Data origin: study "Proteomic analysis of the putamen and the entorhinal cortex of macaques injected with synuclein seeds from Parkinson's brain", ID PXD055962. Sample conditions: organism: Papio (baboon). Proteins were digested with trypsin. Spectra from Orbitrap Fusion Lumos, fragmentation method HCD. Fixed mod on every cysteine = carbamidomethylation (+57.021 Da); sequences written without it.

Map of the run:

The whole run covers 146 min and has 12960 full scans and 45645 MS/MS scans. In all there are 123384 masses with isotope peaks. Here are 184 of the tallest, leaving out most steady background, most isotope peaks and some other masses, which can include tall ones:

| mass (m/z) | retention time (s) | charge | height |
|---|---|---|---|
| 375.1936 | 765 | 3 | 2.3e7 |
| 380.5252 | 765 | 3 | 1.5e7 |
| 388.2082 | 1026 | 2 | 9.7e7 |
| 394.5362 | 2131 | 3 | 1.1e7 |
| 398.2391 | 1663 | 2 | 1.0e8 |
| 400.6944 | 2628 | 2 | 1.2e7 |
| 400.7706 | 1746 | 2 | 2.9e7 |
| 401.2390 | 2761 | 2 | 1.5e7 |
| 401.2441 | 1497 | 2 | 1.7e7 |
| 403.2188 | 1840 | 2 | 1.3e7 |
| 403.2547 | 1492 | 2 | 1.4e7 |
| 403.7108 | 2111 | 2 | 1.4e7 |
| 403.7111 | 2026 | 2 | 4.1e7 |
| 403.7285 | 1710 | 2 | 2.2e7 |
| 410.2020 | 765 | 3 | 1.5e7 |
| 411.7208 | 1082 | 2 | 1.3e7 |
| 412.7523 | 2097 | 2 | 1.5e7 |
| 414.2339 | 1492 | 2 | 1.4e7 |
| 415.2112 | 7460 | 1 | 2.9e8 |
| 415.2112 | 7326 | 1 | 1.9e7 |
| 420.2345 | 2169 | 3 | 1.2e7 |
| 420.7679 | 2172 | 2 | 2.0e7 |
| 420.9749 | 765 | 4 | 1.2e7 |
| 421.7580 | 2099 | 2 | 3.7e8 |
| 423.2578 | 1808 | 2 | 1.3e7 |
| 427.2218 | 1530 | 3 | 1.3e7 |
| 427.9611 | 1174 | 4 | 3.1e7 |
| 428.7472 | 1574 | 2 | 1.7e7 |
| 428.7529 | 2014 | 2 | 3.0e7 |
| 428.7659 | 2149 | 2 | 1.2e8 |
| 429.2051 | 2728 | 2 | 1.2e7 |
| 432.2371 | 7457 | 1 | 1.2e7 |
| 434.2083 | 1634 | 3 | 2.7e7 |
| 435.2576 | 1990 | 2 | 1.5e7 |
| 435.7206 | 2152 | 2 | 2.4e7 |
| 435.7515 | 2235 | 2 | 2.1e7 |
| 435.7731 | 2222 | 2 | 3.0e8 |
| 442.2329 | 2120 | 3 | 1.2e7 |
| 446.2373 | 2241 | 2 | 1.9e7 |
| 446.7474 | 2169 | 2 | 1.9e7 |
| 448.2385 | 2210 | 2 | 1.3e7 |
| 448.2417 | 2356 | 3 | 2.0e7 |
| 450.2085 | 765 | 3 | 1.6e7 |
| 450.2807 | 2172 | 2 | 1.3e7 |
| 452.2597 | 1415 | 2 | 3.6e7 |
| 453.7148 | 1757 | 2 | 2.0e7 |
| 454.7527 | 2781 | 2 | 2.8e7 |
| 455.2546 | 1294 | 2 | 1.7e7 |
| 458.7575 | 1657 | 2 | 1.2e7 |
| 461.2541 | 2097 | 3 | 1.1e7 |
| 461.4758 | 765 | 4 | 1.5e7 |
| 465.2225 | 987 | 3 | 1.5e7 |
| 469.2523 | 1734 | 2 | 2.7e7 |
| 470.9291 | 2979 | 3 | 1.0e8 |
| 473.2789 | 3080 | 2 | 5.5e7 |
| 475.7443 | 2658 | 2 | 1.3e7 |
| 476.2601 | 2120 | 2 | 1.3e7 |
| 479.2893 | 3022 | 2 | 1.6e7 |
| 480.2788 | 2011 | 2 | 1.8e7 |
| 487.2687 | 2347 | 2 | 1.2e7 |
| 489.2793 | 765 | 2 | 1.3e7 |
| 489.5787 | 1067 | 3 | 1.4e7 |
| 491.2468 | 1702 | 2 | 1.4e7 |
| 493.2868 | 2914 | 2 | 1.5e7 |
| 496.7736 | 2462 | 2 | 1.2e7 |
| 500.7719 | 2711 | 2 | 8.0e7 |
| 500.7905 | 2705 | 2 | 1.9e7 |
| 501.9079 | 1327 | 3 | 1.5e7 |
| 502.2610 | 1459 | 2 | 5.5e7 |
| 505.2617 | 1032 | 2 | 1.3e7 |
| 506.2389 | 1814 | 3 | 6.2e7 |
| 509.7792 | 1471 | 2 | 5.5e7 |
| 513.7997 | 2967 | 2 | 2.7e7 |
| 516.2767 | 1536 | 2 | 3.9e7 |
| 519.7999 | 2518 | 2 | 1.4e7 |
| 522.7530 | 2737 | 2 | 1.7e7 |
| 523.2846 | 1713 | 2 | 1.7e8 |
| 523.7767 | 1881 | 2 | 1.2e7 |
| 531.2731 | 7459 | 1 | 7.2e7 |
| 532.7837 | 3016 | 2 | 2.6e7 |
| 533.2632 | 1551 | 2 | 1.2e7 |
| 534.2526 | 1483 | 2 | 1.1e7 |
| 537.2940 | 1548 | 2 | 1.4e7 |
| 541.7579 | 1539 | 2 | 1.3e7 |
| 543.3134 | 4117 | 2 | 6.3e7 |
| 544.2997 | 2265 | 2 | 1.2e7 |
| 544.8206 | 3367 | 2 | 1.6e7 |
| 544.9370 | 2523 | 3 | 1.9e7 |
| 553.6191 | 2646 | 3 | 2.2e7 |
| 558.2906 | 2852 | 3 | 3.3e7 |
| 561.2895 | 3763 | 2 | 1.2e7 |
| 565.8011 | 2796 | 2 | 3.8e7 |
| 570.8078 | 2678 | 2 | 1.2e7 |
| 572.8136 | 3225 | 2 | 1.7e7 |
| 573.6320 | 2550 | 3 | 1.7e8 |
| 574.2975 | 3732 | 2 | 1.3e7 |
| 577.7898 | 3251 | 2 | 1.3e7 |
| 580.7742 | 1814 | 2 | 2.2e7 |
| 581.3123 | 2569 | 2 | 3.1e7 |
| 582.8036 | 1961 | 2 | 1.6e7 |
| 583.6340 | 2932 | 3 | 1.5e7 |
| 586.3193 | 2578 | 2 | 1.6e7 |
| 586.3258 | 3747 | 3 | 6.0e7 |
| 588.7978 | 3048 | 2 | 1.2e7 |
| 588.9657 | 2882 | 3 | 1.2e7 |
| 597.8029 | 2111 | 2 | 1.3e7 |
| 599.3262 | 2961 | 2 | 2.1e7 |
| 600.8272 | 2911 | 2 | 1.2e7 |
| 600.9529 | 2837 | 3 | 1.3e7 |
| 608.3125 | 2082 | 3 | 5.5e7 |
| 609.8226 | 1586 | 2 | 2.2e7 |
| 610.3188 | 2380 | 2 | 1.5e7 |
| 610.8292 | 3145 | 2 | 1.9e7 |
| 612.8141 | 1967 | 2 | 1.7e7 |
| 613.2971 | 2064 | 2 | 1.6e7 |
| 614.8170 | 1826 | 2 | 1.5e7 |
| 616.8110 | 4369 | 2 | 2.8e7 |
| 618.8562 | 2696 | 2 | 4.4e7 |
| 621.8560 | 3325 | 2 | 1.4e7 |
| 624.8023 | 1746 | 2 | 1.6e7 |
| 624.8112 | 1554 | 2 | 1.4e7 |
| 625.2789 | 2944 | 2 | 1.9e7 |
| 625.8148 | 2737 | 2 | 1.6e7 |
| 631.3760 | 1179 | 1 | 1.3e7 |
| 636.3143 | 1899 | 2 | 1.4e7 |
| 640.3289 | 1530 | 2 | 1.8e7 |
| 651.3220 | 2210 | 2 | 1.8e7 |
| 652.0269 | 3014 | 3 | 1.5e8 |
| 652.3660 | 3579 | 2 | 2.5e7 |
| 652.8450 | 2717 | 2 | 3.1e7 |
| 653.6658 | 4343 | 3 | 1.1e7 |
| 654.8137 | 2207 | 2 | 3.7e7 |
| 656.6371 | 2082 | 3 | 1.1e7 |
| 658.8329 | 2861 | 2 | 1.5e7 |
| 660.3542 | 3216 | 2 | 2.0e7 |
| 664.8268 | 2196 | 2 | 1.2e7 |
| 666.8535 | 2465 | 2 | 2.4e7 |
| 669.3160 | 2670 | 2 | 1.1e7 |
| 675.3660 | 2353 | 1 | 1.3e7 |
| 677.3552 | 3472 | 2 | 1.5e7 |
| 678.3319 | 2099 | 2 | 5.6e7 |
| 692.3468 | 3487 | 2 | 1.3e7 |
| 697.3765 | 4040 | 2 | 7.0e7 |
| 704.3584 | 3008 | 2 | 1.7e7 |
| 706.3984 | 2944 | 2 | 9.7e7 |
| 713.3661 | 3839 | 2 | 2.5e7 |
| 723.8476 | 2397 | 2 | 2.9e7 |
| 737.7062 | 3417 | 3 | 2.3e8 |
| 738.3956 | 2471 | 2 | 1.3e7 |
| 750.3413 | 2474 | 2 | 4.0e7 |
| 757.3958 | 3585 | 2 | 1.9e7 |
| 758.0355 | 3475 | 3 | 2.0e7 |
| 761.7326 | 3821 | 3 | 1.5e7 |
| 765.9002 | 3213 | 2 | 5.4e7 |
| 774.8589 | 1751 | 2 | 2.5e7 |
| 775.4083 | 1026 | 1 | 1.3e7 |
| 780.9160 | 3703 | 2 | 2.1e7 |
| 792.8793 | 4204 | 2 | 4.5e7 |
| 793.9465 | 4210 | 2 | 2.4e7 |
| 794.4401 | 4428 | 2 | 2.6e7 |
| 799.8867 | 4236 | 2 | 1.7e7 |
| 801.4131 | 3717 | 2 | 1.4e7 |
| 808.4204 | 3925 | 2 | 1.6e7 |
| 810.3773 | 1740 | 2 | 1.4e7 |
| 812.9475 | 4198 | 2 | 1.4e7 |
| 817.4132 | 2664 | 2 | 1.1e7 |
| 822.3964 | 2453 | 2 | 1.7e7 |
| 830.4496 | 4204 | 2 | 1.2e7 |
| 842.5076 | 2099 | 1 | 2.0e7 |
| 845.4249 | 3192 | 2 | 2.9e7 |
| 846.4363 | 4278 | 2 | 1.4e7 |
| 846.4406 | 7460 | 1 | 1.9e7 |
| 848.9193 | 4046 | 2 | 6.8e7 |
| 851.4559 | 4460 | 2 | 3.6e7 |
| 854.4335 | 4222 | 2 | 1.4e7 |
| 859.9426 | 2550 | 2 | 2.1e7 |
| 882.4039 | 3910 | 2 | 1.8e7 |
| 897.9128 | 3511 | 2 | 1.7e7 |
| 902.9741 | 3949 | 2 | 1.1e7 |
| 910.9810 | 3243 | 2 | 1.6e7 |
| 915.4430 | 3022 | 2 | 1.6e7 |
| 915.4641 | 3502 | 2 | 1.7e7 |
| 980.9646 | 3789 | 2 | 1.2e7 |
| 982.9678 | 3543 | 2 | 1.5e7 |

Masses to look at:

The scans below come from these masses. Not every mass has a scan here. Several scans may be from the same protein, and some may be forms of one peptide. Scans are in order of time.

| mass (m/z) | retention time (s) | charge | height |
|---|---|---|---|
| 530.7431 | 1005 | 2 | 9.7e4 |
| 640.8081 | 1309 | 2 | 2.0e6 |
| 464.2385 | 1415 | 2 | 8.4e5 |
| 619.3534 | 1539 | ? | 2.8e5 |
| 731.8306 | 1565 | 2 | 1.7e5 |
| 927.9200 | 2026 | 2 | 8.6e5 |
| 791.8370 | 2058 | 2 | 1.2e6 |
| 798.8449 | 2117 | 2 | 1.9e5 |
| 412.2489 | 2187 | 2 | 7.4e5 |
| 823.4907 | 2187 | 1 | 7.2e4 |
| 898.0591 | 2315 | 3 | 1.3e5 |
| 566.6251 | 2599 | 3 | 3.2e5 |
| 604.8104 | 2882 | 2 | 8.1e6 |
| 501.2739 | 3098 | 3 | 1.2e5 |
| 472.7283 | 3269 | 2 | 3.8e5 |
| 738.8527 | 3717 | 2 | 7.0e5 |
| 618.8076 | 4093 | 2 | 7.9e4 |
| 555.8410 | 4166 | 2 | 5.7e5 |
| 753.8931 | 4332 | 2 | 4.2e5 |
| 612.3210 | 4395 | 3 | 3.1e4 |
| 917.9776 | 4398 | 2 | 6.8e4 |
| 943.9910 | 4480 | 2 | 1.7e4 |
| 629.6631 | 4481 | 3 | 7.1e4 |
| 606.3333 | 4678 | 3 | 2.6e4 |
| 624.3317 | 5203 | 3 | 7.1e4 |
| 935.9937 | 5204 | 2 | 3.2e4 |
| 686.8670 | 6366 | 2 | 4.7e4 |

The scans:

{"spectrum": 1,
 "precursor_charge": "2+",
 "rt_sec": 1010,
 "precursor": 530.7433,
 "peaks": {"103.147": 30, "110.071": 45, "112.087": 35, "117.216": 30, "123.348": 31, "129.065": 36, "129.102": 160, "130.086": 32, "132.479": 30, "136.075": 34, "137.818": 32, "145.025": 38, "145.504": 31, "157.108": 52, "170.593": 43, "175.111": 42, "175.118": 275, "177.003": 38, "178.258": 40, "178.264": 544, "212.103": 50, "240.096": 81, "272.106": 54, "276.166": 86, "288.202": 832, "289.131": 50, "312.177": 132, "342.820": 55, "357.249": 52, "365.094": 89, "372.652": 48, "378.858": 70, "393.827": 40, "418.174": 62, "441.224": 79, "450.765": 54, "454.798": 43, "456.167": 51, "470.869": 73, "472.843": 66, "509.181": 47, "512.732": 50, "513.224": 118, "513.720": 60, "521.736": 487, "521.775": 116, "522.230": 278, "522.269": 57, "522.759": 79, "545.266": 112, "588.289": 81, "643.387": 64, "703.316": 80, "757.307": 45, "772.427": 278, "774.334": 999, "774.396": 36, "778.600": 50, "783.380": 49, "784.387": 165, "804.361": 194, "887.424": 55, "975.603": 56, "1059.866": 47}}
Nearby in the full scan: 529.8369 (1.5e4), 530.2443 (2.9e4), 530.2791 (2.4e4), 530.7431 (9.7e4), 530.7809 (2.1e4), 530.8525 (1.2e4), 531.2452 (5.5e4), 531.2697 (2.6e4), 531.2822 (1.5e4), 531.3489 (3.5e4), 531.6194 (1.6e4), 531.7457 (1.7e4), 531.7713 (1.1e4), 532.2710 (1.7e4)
Likeliest peptide: QQTDFEHR
Match confidence: confident, 99%
Alternative assignments: none
From: ATP-dependent 6-phosphofructokinase (PFKP, A0A8I5MY08, Papio anubis)
Assigned peaks:
immonium H 110.071
immonium R-NH3 112.087
y_1-H2O 157.108
y_1 175.118
b_2-NH3 240.096
y_2 312.177
y_3 441.224
b_4-NH3 456.167
p-H2O++ 521.736
p-NH3++ 522.230
y_4 588.289
y_5 703.316
y_6 804.361

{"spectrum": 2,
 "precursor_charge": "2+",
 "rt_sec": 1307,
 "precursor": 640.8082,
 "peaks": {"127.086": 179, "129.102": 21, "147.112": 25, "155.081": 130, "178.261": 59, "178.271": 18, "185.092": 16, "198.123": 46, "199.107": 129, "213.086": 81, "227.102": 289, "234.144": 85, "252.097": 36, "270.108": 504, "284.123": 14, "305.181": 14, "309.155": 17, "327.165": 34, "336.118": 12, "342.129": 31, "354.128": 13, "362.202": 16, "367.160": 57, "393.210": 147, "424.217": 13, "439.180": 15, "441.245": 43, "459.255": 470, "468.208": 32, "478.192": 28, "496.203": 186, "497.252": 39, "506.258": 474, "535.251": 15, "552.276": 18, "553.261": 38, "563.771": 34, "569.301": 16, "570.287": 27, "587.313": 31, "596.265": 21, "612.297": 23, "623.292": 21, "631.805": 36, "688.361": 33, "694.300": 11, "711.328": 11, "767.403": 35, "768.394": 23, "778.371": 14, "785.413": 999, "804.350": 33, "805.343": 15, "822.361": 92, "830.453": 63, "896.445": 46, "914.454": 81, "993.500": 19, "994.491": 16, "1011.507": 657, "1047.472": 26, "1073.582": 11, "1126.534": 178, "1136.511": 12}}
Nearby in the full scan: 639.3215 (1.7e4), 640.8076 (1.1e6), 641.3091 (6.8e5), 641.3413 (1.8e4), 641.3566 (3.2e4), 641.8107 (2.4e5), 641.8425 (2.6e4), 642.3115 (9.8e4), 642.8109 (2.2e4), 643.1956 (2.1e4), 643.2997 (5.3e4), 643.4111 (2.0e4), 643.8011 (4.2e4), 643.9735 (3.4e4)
Likeliest peptide: GPDPEPTQPGASK
Match confidence: confident, 99%
Alternative assignments: none
From: Neural cell adhesion molecule 1 (NCAM1, A0A2I3NI70, Papio anubis)
Assigned peaks:
a_2 127.086
y_1-H2O 129.102
y_1 147.112
b_2 155.081
int(PD-CO) 185.092
int(PT) 199.107
int(PD) 213.086
int(PE) 227.102
y_2 234.144
b_3-H2O 252.097
b_3 270.108
y_3 305.181
int(PTQ-H2O) 309.155
int(PTQ) 327.165
int(DPE) 342.129
y_4 362.202
b_4 367.160
y_8++ 393.210
int(PTQP) 424.217
int(PDPE) 439.180
y_5-H2O 441.245
y_5 459.255
a_5 468.208
b_5-H2O 478.192
b_5 496.203
y_10-H2O++ 497.252
y_10++ 506.258
int(PTQPGA) 552.276
int(PEPTQ) 553.261
y_11++ 563.771
y_6-H2O 569.301
y_6-NH3 570.287
y_6 587.313
y_12++ 612.297
p-H2O++ 631.805
y_7 688.361
b_7 694.300
y_8-H2O 767.403
y_8-NH3 768.394
y_8 785.413
b_8-H2O 804.350
b_8 822.361
y_9-H2O 896.445
y_9 914.454
y_10-H2O 993.500
y_10 1011.507
b_11 1047.472
y_11 1126.534

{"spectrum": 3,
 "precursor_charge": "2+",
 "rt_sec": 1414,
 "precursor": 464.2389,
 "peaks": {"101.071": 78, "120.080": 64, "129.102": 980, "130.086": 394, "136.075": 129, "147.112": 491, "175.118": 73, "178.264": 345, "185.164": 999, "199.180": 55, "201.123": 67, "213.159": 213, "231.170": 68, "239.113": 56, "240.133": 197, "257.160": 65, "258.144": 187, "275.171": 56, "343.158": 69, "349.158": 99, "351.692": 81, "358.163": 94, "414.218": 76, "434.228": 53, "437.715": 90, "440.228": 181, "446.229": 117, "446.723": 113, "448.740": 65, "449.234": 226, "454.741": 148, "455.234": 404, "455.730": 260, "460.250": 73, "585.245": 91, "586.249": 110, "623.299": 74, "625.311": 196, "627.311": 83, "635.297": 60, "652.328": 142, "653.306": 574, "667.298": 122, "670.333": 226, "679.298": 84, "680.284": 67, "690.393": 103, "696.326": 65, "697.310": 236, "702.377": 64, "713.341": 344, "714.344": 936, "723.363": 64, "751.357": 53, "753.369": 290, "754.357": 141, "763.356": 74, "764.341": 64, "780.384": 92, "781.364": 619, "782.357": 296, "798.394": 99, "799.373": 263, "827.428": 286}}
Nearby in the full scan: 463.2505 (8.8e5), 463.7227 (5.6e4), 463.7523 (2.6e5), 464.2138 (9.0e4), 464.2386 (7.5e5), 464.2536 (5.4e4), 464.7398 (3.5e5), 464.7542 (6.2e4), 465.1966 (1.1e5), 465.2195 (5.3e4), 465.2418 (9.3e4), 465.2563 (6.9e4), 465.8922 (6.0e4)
Likeliest peptide: no reliable match

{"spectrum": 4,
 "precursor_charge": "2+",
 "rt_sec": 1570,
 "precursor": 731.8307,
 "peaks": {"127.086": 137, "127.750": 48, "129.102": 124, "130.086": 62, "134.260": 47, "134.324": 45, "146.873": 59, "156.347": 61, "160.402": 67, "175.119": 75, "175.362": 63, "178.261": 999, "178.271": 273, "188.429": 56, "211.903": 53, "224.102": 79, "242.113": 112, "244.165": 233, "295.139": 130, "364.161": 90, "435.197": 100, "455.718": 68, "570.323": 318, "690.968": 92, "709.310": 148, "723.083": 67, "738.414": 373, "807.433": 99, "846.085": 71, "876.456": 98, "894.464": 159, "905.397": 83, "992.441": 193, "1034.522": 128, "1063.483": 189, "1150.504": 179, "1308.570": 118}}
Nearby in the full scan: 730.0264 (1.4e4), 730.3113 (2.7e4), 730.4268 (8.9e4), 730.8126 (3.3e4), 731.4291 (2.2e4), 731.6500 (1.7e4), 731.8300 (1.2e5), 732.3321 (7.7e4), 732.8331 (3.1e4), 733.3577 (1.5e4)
Likeliest peptide: GPSASASS[Phospho]PAPASAPK
Match confidence: confident, 98%
Alternative assignments: none
From: Neural cell adhesion molecule 1 (NCAM1, A0A2I3NI70, Papio anubis)
Assigned peaks:
a_2 127.086
y_1-H2O 129.102
y_1-NH3 130.086
b_3-H2O 224.102
b_3 242.113
y_2 244.165
b_4-H2O 295.139
y_6 570.323
y_8 738.414
y_9-H3PO4 807.433
y_10-H3PO4 894.464
y_9 905.397
y_10 992.441
y_11 1063.483
y_12 1150.504
y_14 1308.570

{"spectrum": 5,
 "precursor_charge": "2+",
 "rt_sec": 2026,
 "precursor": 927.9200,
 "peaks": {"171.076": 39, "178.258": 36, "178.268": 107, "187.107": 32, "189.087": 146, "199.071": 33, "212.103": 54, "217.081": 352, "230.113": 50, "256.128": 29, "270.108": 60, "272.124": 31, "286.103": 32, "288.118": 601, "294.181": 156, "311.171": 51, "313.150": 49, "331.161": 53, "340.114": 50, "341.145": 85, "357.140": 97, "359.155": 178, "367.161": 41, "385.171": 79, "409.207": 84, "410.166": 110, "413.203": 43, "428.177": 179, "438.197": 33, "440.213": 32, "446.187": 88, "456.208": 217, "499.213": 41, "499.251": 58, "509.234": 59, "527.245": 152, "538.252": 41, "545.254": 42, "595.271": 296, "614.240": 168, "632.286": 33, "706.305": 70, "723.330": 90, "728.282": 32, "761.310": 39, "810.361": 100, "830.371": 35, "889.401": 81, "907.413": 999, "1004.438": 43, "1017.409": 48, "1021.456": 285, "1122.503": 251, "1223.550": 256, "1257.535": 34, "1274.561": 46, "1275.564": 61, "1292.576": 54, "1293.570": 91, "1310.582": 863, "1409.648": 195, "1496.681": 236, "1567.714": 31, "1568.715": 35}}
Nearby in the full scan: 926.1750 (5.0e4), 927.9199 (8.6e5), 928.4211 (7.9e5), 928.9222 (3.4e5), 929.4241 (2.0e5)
Likeliest peptide: SEAASVSTTNPSQGEDFK
Match confidence: confident, 99%
Alternative assignments: none
From: Neural cell adhesion molecule 1 (NCAM1, A0A2I3NI70, Papio anubis)
Assigned peaks:
int(SV) 187.107
a_2 189.087
b_2-H2O 199.071
int(NP) 212.103
b_2 217.081
int(AAS) 230.113
b_3-H2O 270.108
int(EAA) 272.124
b_3 288.118
y_2 294.181
int(TNP) 313.150
a_4 331.161
b_4-H2O 341.145
b_4 359.155
y_3 409.207
b_5-H2O 428.177
b_5 446.187
int(PSQGE) 499.213
b_6-H2O 527.245
y_4 538.252
b_6 545.254
y_5 595.271
int(PSQGED) 614.240
b_7 632.286
y_6-NH3 706.305
y_6 723.330
y_7 810.361
y_8-H2O 889.401
y_8 907.413
y_9-NH3 1004.438
y_9 1021.456
y_10 1122.503
y_11 1223.550
y_12-H2O 1292.576
y_12 1310.582
y_13 1409.648
y_14 1496.681
y_15 1567.714
y_15 iso1 1568.715

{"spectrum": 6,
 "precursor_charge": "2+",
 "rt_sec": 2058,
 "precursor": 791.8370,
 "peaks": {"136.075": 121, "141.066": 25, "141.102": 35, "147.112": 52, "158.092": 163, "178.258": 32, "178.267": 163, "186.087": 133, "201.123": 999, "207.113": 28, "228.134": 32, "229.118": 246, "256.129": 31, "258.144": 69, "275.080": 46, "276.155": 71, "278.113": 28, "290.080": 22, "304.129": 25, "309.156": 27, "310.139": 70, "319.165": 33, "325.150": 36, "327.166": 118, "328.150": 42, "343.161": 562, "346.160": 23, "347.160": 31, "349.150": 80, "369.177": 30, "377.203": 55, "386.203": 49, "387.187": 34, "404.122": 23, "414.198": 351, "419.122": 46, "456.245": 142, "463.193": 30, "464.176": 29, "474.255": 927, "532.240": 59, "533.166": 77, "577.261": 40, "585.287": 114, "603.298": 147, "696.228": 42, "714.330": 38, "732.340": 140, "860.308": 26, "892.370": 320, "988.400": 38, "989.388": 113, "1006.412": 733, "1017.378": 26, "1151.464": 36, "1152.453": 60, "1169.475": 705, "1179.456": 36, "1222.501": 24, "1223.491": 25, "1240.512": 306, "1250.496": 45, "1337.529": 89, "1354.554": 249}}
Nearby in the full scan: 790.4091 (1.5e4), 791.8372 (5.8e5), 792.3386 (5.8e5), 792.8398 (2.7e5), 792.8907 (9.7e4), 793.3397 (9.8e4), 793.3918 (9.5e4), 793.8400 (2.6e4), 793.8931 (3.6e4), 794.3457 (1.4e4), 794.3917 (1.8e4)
Likeliest peptide: DINAYNCEEPTEK
Match confidence: confident, 99%
Alternative assignments: none
From: Peroxiredoxin-6 (PRDX6, A0A096NR25, Papio anubis)
Assigned peaks:
immonium Y 136.075
y_1 147.112
int(NA-CO) 158.092
int(NA) 186.087
a_2 201.123
int(IN) 228.134
b_2 229.118
y_2-H2O 258.144
int(NC) 275.080
y_2 276.155
int(YN) 278.113
int(CE) 290.080
int(EPT-H2O) 310.139
b_3-H2O 325.150
int(EPT) 328.150
b_3 343.161
int(NAY) 349.150
y_3 377.203
a_4 386.203
int(NCE) 404.122
b_4 414.198
int(CEE) 419.122
y_4-H2O 456.245
int(NAYN) 463.193
y_4 474.255
int(NCEE) 533.166
b_5 577.261
y_5-H2O 585.287
y_5 603.298
y_6-H2O 714.330
y_6 732.340
y_7 892.370
y_8-H2O 988.400
y_8-NH3 989.388
y_8 1006.412
y_9-H2O 1151.464
y_9-NH3 1152.453
y_9 1169.475
y_10-H2O 1222.501
y_10-NH3 1223.491
y_10 1240.512
y_11-NH3 1337.529
y_11 1354.554

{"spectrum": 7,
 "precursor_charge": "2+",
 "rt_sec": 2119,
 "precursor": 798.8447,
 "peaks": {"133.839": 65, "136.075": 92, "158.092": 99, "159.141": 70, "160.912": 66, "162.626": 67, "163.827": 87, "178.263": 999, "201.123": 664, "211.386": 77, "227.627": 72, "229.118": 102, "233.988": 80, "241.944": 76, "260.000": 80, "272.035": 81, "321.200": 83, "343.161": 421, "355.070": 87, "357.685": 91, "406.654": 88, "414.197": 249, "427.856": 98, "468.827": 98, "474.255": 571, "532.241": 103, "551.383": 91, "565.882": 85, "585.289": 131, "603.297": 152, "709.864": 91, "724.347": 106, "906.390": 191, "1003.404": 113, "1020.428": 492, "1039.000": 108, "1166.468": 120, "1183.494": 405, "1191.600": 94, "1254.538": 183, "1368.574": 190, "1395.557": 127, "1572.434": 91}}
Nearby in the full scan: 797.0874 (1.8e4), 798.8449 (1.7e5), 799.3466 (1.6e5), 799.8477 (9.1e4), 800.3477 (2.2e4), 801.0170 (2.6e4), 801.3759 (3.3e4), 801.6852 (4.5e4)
Against scan 6, this peptide measures about 14.02 Da heavier. The peaks in common include that scan's b_2, b_3, b_4, y_4 and y_5. Shifted by that mass: that scan's y_7 to 906.390, y_8 to 1020.428, y_9 to 1183.494, y_10 to 1254.538, y_11 to 1368.574.
Likeliest peptide: DINAYNCE[Methyl]EPTEK
Match confidence: probable, 90%
Alternative assignments: none
From: Peroxiredoxin-6 (PRDX6, A0A096NR25, Papio anubis)
Assigned peaks:
immonium Y 136.075
a_2 201.123
b_2 229.118
b_3 343.161
b_4 414.197
y_4 474.255
y_5-H2O 585.289
y_5 603.297
y_7 906.390
y_8-NH3 1003.404
y_8 1020.428
y_9-NH3 1166.468
y_9 1183.494
y_10 1254.538
y_11 1368.574

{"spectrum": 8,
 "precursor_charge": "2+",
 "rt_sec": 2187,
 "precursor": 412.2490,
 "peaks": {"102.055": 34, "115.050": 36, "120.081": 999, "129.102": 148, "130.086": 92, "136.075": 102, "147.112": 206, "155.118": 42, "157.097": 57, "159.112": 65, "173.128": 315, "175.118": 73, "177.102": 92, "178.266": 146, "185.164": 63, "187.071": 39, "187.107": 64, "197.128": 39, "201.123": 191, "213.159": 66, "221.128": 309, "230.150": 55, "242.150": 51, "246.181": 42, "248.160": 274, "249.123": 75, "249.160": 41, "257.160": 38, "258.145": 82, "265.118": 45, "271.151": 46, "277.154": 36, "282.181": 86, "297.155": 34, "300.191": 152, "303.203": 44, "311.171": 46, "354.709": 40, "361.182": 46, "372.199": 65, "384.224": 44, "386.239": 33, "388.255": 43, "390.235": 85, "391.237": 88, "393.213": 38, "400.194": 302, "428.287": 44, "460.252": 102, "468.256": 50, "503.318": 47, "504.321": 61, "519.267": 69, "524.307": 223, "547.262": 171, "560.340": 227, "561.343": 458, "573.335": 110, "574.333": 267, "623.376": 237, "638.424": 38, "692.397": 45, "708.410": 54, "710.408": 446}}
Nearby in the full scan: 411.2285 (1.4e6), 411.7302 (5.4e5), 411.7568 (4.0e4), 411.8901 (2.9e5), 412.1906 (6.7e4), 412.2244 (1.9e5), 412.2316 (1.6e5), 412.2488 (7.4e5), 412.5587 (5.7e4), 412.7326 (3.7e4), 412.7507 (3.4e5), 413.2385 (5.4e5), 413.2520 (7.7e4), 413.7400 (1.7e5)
Likeliest peptide: LSVLYTK
Match confidence: confident, 99%
Alternative assignments: none
From: NADH dehydrogenase [ubiquinone] 1 alpha subcomplex subunit 5 (NDUFA5, A0A2I3M9F1, Papio anubis)
Assigned peaks:
y_1-H2O 129.102
y_1-NH3 130.086
immonium Y 136.075
y_1 147.112
a_2 173.128
b_2 201.123
y_2-H2O 230.150
y_2 248.160
b_3-H2O 282.181
b_3 300.191
y_3-H2O 393.213
y_4 524.307
y_5 623.376
y_6-H2O 692.397
y_6 710.408
Apparently also in the isolation window: GGFGLSGVK, charge 2, m/z 411.23; its peaks: b_2 115.050, y_2 246.181, y_3 303.203, y_4 390.235, y_5 503.318, y_6 560.340

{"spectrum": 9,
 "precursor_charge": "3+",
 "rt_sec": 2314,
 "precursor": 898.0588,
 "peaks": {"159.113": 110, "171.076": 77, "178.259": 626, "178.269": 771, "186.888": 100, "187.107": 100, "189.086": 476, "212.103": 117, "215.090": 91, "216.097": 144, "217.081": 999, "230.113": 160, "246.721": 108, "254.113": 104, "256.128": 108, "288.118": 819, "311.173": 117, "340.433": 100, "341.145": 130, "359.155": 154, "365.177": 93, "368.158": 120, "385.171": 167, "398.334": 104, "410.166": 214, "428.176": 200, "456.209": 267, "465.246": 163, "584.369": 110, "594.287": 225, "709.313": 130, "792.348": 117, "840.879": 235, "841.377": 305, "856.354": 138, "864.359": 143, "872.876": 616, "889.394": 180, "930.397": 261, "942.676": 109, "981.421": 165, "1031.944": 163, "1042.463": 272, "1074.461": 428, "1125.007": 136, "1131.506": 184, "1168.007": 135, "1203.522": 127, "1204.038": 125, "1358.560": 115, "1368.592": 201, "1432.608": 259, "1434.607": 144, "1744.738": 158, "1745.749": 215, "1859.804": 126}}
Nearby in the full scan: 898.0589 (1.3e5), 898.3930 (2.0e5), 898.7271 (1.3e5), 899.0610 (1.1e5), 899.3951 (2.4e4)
Against scan 5, the neutral mass is about 837.33 Da heavier. Shared peaks include that scan's b_2, b_3 and b_4. Moved by the same mass: scan 5's y_2 to 1131.506 (y_9 here), y_5 to 1432.608 (y_12 here), y_8 to 1744.738 (y_15 here).
Likeliest peptide: SEAASVSTTNPSQGEDFKM[Oxidation]DEGNFK
Match confidence: probable, 90%
Alternative assignments: none
From: Neural cell adhesion molecule 1 (NCAM1, A0A2I3NI70, Papio anubis)
Assigned peaks:
int(SV-CO) 159.113
int(SV) 187.107
a_2 189.086
int(NP) 212.103
int(TN) 216.097
b_2 217.081
int(AAS) 230.113
b_3 288.118
b_4-H2O 341.145
b_4 359.155
b_5-H2O 428.176
y_4 465.246
y_5 594.287
y_6 709.313
y_7-CH4SO 792.348
y_15-CH4SO++ 840.879
y_15-CH4SO++ iso1 841.377
y_7 856.354
y_15-NH3++ 864.359
y_15++ 872.876
y_19-CH4SO++ 1042.463
y_19++ 1074.461
y_9 1131.506
y_11-NH3 1358.560
y_12 1432.608
y_15 1744.738
y_15 iso1 1745.749

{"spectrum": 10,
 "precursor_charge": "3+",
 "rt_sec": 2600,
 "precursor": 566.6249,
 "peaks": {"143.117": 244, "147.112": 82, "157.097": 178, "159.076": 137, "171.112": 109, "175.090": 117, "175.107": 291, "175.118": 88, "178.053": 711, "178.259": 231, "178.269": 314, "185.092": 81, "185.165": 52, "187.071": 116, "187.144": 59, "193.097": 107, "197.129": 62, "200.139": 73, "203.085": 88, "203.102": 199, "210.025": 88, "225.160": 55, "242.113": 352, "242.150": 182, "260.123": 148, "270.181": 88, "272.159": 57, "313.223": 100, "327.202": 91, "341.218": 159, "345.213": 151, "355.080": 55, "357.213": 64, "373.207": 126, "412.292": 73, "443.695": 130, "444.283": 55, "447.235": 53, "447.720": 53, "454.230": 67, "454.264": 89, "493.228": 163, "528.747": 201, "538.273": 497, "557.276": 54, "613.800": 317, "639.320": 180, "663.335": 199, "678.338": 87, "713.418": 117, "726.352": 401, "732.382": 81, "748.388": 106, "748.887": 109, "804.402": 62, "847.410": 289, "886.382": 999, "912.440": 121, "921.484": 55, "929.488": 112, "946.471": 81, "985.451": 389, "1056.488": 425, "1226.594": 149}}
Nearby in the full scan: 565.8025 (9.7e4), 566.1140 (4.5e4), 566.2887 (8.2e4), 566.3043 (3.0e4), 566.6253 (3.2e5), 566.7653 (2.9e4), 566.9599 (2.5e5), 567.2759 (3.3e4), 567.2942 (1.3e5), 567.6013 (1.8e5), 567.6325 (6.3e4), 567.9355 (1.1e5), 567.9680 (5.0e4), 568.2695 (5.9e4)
Likeliest peptide: TTGLVGLAVCSTPHER
Match confidence: confident, 99%
Alternative assignments: none
From: NADH dehydrogenase [ubiquinone] 1 alpha subcomplex subunit 5 (NDUFA5, A0A2I3M9F1, Papio anubis)
Assigned peaks:
int(GL-CO) 143.117
int(VG) 157.097
int(TG) 159.076
int(GL) 171.112
a_2 175.107
y_1 175.118
b_2-H2O 185.092
b_2 203.102
b_3-H2O 242.113
int(GLA) 242.150
b_3 260.123
int(GLV) 270.181
int(TGL) 272.159
int(GLVG) 327.202
int(VGLA) 341.218
a_4 345.213
b_4 373.207
y_7++ 443.695
b_5-H2O 454.264
y_8++ 493.228
y_9++ 528.747
y_4 538.273
y_11++ 613.800
y_5 639.320
y_12++ 663.335
b_8 713.418
y_6 726.352
y_14++ 748.388
y_14++ iso1 748.887
y_7 886.382
y_8 985.451
y_9 1056.488
y_11 1226.594

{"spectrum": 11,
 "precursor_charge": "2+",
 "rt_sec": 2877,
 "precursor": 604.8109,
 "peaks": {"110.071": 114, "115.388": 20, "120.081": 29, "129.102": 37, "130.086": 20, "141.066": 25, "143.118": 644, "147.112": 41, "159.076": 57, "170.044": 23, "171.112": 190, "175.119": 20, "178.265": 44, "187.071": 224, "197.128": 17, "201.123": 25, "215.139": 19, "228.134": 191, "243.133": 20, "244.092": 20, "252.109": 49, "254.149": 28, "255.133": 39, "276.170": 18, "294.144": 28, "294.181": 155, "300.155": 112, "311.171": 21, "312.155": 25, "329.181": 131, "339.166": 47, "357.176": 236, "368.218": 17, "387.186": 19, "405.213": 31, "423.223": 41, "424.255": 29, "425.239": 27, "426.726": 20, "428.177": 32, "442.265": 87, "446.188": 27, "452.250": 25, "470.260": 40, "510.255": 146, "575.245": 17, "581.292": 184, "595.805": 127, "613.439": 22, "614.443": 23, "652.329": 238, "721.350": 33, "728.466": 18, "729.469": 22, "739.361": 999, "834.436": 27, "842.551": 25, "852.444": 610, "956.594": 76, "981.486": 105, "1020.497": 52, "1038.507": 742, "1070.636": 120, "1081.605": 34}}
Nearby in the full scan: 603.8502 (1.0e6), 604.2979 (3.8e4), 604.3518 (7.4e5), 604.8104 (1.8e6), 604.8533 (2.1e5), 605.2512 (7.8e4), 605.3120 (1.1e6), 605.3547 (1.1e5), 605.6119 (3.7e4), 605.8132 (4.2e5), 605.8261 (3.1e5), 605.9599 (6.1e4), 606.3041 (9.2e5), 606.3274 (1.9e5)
Likeliest peptide: GLGEISAASEFK
Match confidence: confident, 99%
Alternative assignments: none
From: Neural cell adhesion molecule 1 (NCAM1, A0A2I3NI70, Papio anubis)
Assigned peaks:
immonium F 120.081
y_1-H2O 129.102
y_1-NH3 130.086
int(SA-H2O) 141.066
a_2 143.118
y_1 147.112
int(SA) 159.076
b_2 171.112
int(GE) 187.071
int(IS) 201.123
int(EI-CO) 215.139
b_3 228.134
int(EI) 243.133
y_2-H2O 276.170
y_2 294.181
int(LGE) 300.155
a_4 329.181
b_4-H2O 339.166
b_4 357.176
int(GEIS) 387.186
y_3-H2O 405.213
y_3 423.223
y_8++ 426.726
a_5 442.265
b_5-H2O 452.250
b_5 470.260
y_4 510.255
y_5 581.292
p-H2O++ 595.805
y_6 652.329
y_7-H2O 721.350
y_7 739.361
y_8-H2O 834.436
y_8 852.444
y_9 981.486
y_10-H2O 1020.497
y_10 1038.507

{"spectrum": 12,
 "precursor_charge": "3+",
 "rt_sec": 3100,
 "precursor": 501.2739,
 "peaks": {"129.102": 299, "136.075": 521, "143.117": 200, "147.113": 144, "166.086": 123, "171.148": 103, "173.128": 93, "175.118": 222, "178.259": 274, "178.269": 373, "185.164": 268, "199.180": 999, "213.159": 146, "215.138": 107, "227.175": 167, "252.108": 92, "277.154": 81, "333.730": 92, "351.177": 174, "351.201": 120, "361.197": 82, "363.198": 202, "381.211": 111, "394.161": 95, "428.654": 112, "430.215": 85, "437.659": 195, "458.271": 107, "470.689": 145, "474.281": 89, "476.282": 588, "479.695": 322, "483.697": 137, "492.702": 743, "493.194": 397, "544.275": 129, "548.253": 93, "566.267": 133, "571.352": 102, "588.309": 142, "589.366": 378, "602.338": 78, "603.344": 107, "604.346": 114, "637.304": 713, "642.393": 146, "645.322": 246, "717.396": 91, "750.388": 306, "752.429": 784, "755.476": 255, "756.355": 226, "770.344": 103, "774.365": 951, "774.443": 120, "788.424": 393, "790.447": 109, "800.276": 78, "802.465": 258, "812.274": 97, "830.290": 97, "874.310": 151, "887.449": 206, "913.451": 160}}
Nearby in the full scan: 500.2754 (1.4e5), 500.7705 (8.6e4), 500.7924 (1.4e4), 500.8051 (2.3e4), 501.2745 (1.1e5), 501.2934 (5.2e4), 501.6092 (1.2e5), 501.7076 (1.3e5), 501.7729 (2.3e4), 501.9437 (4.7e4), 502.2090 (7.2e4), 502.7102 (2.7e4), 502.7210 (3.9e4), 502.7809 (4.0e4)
Likeliest peptide: NHVSQAIYLLTSR
Match confidence: confident, 99%
Alternative assignments: none
From: Protein rogdi homolog (ROGDI, A0A096NLH2, Papio anubis)
Assigned peaks:
immonium Y 136.075
y_1 175.118
b_2 252.108
b_3 351.177
y_3 363.198
y_4-H2O 458.271
y_4 476.282
b_5-H2O 548.253
b_5 566.267
y_5-H2O 571.352
y_5 589.366
b_6 637.304
b_7 750.388
y_6 752.429
b_8 913.451
Apparently also in the isolation window: LIETYFSK, charge 2, m/z 500.77; its peaks: y_1 147.113, b_2 227.175, y_3 381.211, y_4 544.275, y_5 645.322, y_6 774.365, y_7 887.449

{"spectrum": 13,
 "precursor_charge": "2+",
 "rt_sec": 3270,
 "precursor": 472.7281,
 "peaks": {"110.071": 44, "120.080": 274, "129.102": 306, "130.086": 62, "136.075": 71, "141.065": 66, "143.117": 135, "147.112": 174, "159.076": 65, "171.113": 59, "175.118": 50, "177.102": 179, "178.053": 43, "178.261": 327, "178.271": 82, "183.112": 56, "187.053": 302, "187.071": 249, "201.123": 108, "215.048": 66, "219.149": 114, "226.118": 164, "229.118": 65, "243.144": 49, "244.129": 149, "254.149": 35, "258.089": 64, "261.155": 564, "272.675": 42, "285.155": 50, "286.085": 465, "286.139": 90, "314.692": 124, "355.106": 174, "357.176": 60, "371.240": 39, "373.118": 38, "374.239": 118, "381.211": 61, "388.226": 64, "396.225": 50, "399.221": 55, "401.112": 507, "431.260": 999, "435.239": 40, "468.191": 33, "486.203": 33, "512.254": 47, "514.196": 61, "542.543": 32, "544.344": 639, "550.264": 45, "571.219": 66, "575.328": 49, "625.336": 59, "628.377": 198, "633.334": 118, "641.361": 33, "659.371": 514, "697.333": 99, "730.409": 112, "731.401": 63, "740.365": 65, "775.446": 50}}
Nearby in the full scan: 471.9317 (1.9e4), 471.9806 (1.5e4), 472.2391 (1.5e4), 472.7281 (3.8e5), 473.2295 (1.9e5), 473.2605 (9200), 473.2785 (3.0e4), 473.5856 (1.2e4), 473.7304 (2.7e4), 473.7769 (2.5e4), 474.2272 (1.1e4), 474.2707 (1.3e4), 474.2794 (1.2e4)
Likeliest peptide: no peptide assigned

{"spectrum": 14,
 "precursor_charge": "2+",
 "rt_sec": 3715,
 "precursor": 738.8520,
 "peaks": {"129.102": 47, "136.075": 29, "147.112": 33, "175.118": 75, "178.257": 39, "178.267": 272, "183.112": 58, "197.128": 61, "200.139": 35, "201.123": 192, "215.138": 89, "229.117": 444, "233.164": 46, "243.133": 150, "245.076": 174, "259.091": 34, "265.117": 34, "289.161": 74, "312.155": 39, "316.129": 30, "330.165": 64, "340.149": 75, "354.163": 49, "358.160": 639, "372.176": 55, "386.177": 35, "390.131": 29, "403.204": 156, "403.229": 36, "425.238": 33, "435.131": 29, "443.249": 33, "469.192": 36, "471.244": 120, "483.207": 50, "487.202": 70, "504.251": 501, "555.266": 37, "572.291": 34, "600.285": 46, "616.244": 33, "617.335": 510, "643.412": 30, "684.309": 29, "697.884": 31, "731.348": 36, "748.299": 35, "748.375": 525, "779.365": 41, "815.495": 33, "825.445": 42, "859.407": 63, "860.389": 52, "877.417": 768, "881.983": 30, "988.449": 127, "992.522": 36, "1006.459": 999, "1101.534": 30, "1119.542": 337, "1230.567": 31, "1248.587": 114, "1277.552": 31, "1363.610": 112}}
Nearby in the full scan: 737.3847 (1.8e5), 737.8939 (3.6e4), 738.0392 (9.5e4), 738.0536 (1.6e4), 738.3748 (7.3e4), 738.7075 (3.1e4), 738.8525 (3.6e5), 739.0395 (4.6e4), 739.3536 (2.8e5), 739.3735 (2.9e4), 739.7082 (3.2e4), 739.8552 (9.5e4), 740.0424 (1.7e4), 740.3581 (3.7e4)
Likeliest peptide: LDELEEMLTNNR
Match confidence: confident, 99%
Alternative assignments: none
From: NADH dehydrogenase [ubiquinone] iron-sulfur protein 2, mitochondrial (NDUFS2, A0A096NQK6, Papio anubis)
Assigned peaks:
y_1 175.118
int(LT-H2O) 197.128
a_2 201.123
int(LT) 215.138
b_2 229.117
int(EL) 243.133
int(DE) 245.076
int(EE) 259.091
y_2 289.161
a_3 330.165
b_3-H2O 340.149
int(ELE-H2O) 354.163
b_3 358.160
int(ELE) 372.176
y_3-NH3 386.177
int(EEM) 390.131
y_3 403.204
a_4 443.249
b_4 471.244
int(DELE) 487.202
y_4 504.251
a_5 572.291
b_5 600.285
y_5 617.335
y_6-NH3 731.348
y_6 748.375
y_7-H2O 859.407
y_7-NH3 860.389
y_7 877.417
y_8-H2O 988.449
y_8 1006.459
y_9-H2O 1101.534
y_9 1119.542
y_10-H2O 1230.567
y_10 1248.587
y_11 1363.610

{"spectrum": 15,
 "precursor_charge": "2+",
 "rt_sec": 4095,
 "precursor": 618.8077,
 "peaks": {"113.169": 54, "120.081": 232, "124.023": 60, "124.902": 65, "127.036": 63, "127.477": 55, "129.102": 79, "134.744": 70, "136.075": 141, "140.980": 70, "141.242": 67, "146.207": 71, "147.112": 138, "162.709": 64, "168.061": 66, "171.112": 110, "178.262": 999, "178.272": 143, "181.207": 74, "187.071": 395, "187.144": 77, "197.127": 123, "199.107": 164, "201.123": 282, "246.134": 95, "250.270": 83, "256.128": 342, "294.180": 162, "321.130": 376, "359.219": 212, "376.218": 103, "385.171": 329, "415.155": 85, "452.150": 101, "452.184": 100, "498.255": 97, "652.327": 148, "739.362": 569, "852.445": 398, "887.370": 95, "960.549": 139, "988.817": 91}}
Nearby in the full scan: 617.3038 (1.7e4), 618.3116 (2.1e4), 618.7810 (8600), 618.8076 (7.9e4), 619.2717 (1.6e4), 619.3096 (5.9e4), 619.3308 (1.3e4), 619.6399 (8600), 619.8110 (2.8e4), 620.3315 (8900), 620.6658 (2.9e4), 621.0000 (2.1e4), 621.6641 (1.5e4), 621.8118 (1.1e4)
Compared with scan 11, the neutral mass is about 27.99 Da heavier. Recurring here: scan 11's y_1, y_2, y_6, y_7 and y_8. Moved by the same mass: scan 11's b_2 to 199.107, b_3 to 256.128, b_4 to 385.171, b_5 to 498.255.
Likeliest peptide: [Formyl]-GLGEISAASEFK
Match confidence: probable, 85%
Alternative assignments: none
From: Neural cell adhesion molecule 1 (NCAM1, A0A2I3NI70, Papio anubis)
Assigned peaks:
immonium F 120.081
y_1-H2O 129.102
y_1 147.112
a_2 171.112
b_2 199.107
b_3 256.128
y_2 294.180
b_4 385.171
b_5 498.255
y_6 652.327
y_7 739.362
y_8 852.445

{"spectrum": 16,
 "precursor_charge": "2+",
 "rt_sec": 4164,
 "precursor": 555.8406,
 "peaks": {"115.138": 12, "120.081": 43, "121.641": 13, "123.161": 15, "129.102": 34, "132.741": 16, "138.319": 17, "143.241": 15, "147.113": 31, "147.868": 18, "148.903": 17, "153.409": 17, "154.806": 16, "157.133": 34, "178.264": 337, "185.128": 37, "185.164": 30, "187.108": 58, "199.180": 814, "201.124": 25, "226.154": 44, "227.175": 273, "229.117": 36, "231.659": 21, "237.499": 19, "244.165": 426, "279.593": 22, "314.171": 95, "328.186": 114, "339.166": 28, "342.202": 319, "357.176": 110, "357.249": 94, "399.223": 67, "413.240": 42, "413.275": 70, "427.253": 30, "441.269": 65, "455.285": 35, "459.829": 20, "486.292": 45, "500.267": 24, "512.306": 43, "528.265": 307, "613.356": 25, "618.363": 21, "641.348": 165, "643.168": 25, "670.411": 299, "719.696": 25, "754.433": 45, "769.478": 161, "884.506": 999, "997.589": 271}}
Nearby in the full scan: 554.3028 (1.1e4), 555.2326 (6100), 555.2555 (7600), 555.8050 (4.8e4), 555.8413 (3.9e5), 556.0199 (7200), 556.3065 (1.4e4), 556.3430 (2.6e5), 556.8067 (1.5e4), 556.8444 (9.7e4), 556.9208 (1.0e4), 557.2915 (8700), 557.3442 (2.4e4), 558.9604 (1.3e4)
Likeliest peptide: ILDVLAEIPK
Match confidence: confident, 99%
Alternative assignments: none
From: NADH dehydrogenase [ubiquinone] 1 alpha subcomplex subunit 5 (NDUFA5, A0A2I3M9F1, Papio anubis)
Assigned peaks:
y_1-H2O 129.102
y_1 147.113
int(LA-CO) 157.133
int(LA) 185.128
a_2 199.180
int(LD-CO) 201.124
y_2-H2O 226.154
b_2 227.175
int(LD) 229.117
y_2 244.165
int(LAE) 314.171
int(LDV) 328.186
b_3 342.202
y_3 357.249
int(DVLA) 399.223
int(VLAE) 413.240
a_4 413.275
int(LAEI) 427.253
b_4 441.269
y_4 486.292
y_6 670.411
b_7 754.433
y_7 769.478
y_8 884.506
y_9 997.589

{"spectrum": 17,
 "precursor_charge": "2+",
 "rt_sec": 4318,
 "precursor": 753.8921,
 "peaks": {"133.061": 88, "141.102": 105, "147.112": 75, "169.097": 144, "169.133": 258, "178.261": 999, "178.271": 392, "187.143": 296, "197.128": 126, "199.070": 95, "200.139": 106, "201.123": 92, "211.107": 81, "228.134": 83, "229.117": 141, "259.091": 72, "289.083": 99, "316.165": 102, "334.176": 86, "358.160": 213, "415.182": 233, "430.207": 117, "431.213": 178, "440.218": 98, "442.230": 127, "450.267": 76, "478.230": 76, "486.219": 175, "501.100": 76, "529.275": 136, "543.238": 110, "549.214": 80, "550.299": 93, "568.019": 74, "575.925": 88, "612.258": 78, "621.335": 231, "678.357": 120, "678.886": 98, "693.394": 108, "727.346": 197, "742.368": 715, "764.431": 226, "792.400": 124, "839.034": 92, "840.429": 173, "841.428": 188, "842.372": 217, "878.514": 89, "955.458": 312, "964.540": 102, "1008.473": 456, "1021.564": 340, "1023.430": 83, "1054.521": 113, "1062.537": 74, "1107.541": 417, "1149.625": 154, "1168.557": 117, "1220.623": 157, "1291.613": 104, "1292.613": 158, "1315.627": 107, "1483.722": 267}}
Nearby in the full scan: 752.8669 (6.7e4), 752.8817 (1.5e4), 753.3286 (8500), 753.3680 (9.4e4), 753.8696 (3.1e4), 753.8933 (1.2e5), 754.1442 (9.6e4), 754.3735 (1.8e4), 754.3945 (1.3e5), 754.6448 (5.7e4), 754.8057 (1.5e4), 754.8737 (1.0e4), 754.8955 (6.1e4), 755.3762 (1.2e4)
Likeliest peptide: [Formyl]-TVEGAGSIAAATGFVK
Match confidence: probable, 90%
Alternative assignments: none
From: Alpha-synuclein (A0A8I5N8A5, Papio anubis)
Assigned peaks:
y_1 147.112
a_2 201.123
b_2-H2O 211.107
b_2 229.117
b_3 358.160
b_4 415.182
y_4 450.267
b_5 486.219
b_6 543.238
b_7-H2O 612.258
y_7 693.394
y_8 764.431
y_10 964.540
y_11 1021.564
y_13 1149.625

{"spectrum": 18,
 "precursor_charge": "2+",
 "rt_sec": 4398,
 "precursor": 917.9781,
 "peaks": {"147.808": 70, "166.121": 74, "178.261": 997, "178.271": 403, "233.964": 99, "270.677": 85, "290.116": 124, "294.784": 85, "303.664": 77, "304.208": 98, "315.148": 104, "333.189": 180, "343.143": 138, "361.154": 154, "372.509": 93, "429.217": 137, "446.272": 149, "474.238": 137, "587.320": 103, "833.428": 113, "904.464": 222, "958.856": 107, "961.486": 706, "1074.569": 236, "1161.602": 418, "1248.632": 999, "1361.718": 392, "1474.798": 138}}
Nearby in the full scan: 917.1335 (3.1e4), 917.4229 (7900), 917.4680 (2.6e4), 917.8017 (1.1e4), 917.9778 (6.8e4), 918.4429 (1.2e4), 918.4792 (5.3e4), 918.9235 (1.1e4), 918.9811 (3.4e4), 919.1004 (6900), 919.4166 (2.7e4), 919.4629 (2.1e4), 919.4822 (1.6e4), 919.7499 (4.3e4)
Likeliest peptide: GMTALLSSLGAQCVIASR
Match confidence: confident, 99%
Alternative assignments: none
From: 2,4-dienoyl-CoA reductase [(3E)-enoyl-CoA-producing], mitochondrial (DECR1, A0A2I3LF10, Papio anubis)
Assigned peaks:
b_3 290.116
y_3 333.189
b_4-H2O 343.143
b_4 361.154
y_4 446.272
b_5 474.238
b_6 587.320
y_7 833.428
y_8 904.464
y_9 961.486
y_10 1074.569
y_11 1161.602
y_12 1248.632
y_13 1361.718
y_14 1474.798

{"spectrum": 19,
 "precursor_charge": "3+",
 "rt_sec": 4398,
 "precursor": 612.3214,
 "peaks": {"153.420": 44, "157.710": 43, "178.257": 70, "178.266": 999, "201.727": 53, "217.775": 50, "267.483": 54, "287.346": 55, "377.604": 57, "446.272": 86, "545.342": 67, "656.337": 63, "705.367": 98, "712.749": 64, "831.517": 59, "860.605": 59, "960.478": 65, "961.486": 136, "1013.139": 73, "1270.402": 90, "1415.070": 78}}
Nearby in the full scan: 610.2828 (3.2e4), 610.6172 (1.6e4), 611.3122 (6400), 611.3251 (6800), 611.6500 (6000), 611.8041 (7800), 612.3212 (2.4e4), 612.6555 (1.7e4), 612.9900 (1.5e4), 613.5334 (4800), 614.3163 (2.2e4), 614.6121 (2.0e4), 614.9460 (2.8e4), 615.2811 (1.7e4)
Likeliest peptide: GMTALLSSLGAQCVIASR
Match confidence: possible, 60%
Alternative assignments: none
From: 2,4-dienoyl-CoA reductase [(3E)-enoyl-CoA-producing], mitochondrial (DECR1, A0A2I3LF10, Papio anubis), if the peptide is right
Assigned peaks:
y_4 446.272
y_5 545.342
b_7-H2O 656.337
y_6 705.367
y_9 961.486

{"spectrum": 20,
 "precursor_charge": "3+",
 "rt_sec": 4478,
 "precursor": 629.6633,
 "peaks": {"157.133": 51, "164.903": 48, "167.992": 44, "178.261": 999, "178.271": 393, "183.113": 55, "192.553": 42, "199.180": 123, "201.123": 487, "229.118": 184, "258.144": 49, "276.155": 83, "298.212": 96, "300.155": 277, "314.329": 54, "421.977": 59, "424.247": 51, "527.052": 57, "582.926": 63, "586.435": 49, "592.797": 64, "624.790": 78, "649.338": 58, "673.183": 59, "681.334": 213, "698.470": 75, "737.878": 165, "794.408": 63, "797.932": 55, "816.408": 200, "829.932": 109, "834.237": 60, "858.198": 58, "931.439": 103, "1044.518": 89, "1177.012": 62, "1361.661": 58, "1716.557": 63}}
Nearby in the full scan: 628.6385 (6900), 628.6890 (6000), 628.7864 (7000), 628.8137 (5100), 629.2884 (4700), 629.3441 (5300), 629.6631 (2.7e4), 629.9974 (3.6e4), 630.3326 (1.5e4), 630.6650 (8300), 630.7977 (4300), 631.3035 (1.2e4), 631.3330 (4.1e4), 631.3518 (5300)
Likeliest peptide: DLAILLGM[Oxidation]LDPAEKDEK
Match confidence: confident, 99%
Alternative assignments: none
From: Peroxiredoxin-6 (PRDX6, A0A096NR25, Papio anubis)
Assigned peaks:
a_2 201.123
b_2 229.118
y_2-H2O 258.144
y_2 276.155
int(LAI) 298.212
b_3 300.155
y_11++ 624.790
y_12-CH4SO++ 649.338
y_12++ 681.334
y_13++ 737.878
y_15-CH4SO++ 797.932
y_7 816.408
y_15++ 829.932
y_8 931.439
y_9 1044.518
y_12 1361.661

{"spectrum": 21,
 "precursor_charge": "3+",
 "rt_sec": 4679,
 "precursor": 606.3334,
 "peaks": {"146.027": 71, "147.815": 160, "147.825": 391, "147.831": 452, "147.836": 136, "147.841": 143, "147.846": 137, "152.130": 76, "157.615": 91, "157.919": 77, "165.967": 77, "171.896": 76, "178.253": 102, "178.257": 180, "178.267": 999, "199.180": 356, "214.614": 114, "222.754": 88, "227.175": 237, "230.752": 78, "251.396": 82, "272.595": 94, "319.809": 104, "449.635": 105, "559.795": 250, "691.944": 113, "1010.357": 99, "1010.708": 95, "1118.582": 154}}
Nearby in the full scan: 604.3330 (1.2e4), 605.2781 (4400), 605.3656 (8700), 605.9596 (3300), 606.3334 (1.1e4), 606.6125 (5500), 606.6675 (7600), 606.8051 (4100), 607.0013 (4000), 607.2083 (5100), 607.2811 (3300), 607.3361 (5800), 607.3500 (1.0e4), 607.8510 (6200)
Likeliest peptide: LIILMDPFEEALKER
Match confidence: possible, 60%
Alternative assignments: none
From: Long-chain-fatty-acid--CoA ligase (ACSL6, A0A8I5NS62, Papio anubis), if the peptide is right
Assigned peaks:
a_2 199.180
b_2 227.175
y_9++ 559.795
y_9 1118.582

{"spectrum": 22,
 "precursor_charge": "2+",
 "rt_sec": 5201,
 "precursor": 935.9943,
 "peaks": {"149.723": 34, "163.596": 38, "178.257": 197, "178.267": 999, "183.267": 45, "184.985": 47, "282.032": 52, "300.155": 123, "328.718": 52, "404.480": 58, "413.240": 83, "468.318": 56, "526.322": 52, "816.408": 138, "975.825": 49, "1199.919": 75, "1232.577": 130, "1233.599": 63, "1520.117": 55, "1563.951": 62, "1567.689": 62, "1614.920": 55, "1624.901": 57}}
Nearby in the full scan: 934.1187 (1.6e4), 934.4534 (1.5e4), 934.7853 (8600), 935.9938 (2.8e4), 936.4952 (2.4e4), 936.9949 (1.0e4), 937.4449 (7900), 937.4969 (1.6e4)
Likeliest peptide: DLAILLGMLDPAEKDEK
Match confidence: probable, 90%
Alternative assignments: none
From: Peroxiredoxin-6 (PRDX6, A0A096NR25, Papio anubis)
Assigned peaks:
b_3 300.155
b_4 413.240
b_5 526.322
y_7 816.408
y_11 1232.577

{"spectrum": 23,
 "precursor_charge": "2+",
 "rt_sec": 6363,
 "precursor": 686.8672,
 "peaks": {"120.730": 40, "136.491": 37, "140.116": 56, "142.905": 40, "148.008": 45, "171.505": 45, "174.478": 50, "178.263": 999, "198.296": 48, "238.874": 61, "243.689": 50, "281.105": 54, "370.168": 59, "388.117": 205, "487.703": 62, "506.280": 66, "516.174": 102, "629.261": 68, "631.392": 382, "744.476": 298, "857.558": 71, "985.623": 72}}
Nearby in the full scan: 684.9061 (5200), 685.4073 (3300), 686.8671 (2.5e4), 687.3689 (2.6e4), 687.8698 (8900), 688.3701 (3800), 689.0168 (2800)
Likeliest peptide: NTPGSTPSRKATR
Match confidence: possible, 60%
Alternative assignments: none
From: Keratin 74 (KRT74, A0A2I3MDK0, Papio anubis) (or a close relative), if the peptide is right
Assigned peaks:
b_4 370.168
y_5 631.392

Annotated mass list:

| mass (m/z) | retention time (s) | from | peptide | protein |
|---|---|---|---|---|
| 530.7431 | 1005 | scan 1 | QQTDFEHR | PFKP |
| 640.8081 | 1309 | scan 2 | GPDPEPTQPGASK | NCAM1 |
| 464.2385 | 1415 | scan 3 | unknown | - |
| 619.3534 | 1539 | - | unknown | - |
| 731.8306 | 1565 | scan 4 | GPSASASS[Phospho]PAPASAPK | NCAM1 |
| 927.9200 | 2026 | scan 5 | SEAASVSTTNPSQGEDFK | NCAM1 |
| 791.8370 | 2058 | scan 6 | DINAYNCEEPTEK | PRDX6 |
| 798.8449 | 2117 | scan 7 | DINAYNCE[Methyl]EPTEK | PRDX6 |
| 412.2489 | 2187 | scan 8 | LSVLYTK | NDUFA5 |
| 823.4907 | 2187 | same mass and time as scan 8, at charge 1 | LSVLYTK | NDUFA5 |
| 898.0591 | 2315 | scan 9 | SEAASVSTTNPSQGEDFKM[Oxidation]DEGNFK | NCAM1 |
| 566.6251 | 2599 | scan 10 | TTGLVGLAVCSTPHER | NDUFA5 |
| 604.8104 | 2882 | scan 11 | GLGEISAASEFK | NCAM1 |
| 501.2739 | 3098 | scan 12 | NHVSQAIYLLTSR | ROGDI |
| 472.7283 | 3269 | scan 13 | unknown | - |
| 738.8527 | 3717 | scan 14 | LDELEEMLTNNR | NDUFS2 |
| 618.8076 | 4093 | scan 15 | [Formyl]-GLGEISAASEFK | NCAM1 |
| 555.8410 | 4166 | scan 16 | ILDVLAEIPK | NDUFA5 |
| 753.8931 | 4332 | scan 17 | [Formyl]-TVEGAGSIAAATGFVK | Alpha-synuclein (A0A8I5N8A5) |
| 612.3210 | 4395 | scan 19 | GMTALLSSLGAQCVIASR (uncertain) | DECR1, if the peptide is right |
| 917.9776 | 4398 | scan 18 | GMTALLSSLGAQCVIASR | DECR1 |
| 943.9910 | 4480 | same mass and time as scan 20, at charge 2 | DLAILLGM[Oxidation]LDPAEKDEK | PRDX6 |
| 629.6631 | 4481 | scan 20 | DLAILLGM[Oxidation]LDPAEKDEK | PRDX6 |
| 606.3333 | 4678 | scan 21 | LIILMDPFEEALKER (uncertain) | ACSL6, if the peptide is right |
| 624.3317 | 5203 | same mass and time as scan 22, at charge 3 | DLAILLGMLDPAEKDEK | PRDX6 |
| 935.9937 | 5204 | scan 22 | DLAILLGMLDPAEKDEK | PRDX6 |
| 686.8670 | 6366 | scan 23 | NTPGSTPSRKATR (uncertain) | KRT74 (or a close relative), if the peptide is right |

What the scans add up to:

- Scans 2, 4, 5, 9, 11 and 15: 5 peptides of Neural cell adhesion molecule 1 (NCAM1, A0A2I3NI70, Papio anubis). These scans cover residues 646-657, 947-962, 1051-1063 and 1077-1101 of its 1187 residues.
- Scans 6, 7, 20 and 22: 2 peptides of Peroxiredoxin-6 (PRDX6, A0A096NR25, Papio anubis). These scans cover residues 85-97 and 109-125 of its 224 residues.
- Scans 8, 10 and 16: 3 peptides of NADH dehydrogenase [ubiquinone] 1 alpha subcomplex subunit 5 (NDUFA5, A0A2I3M9F1, Papio anubis). These scans cover residues 8-40 of its 116 residues.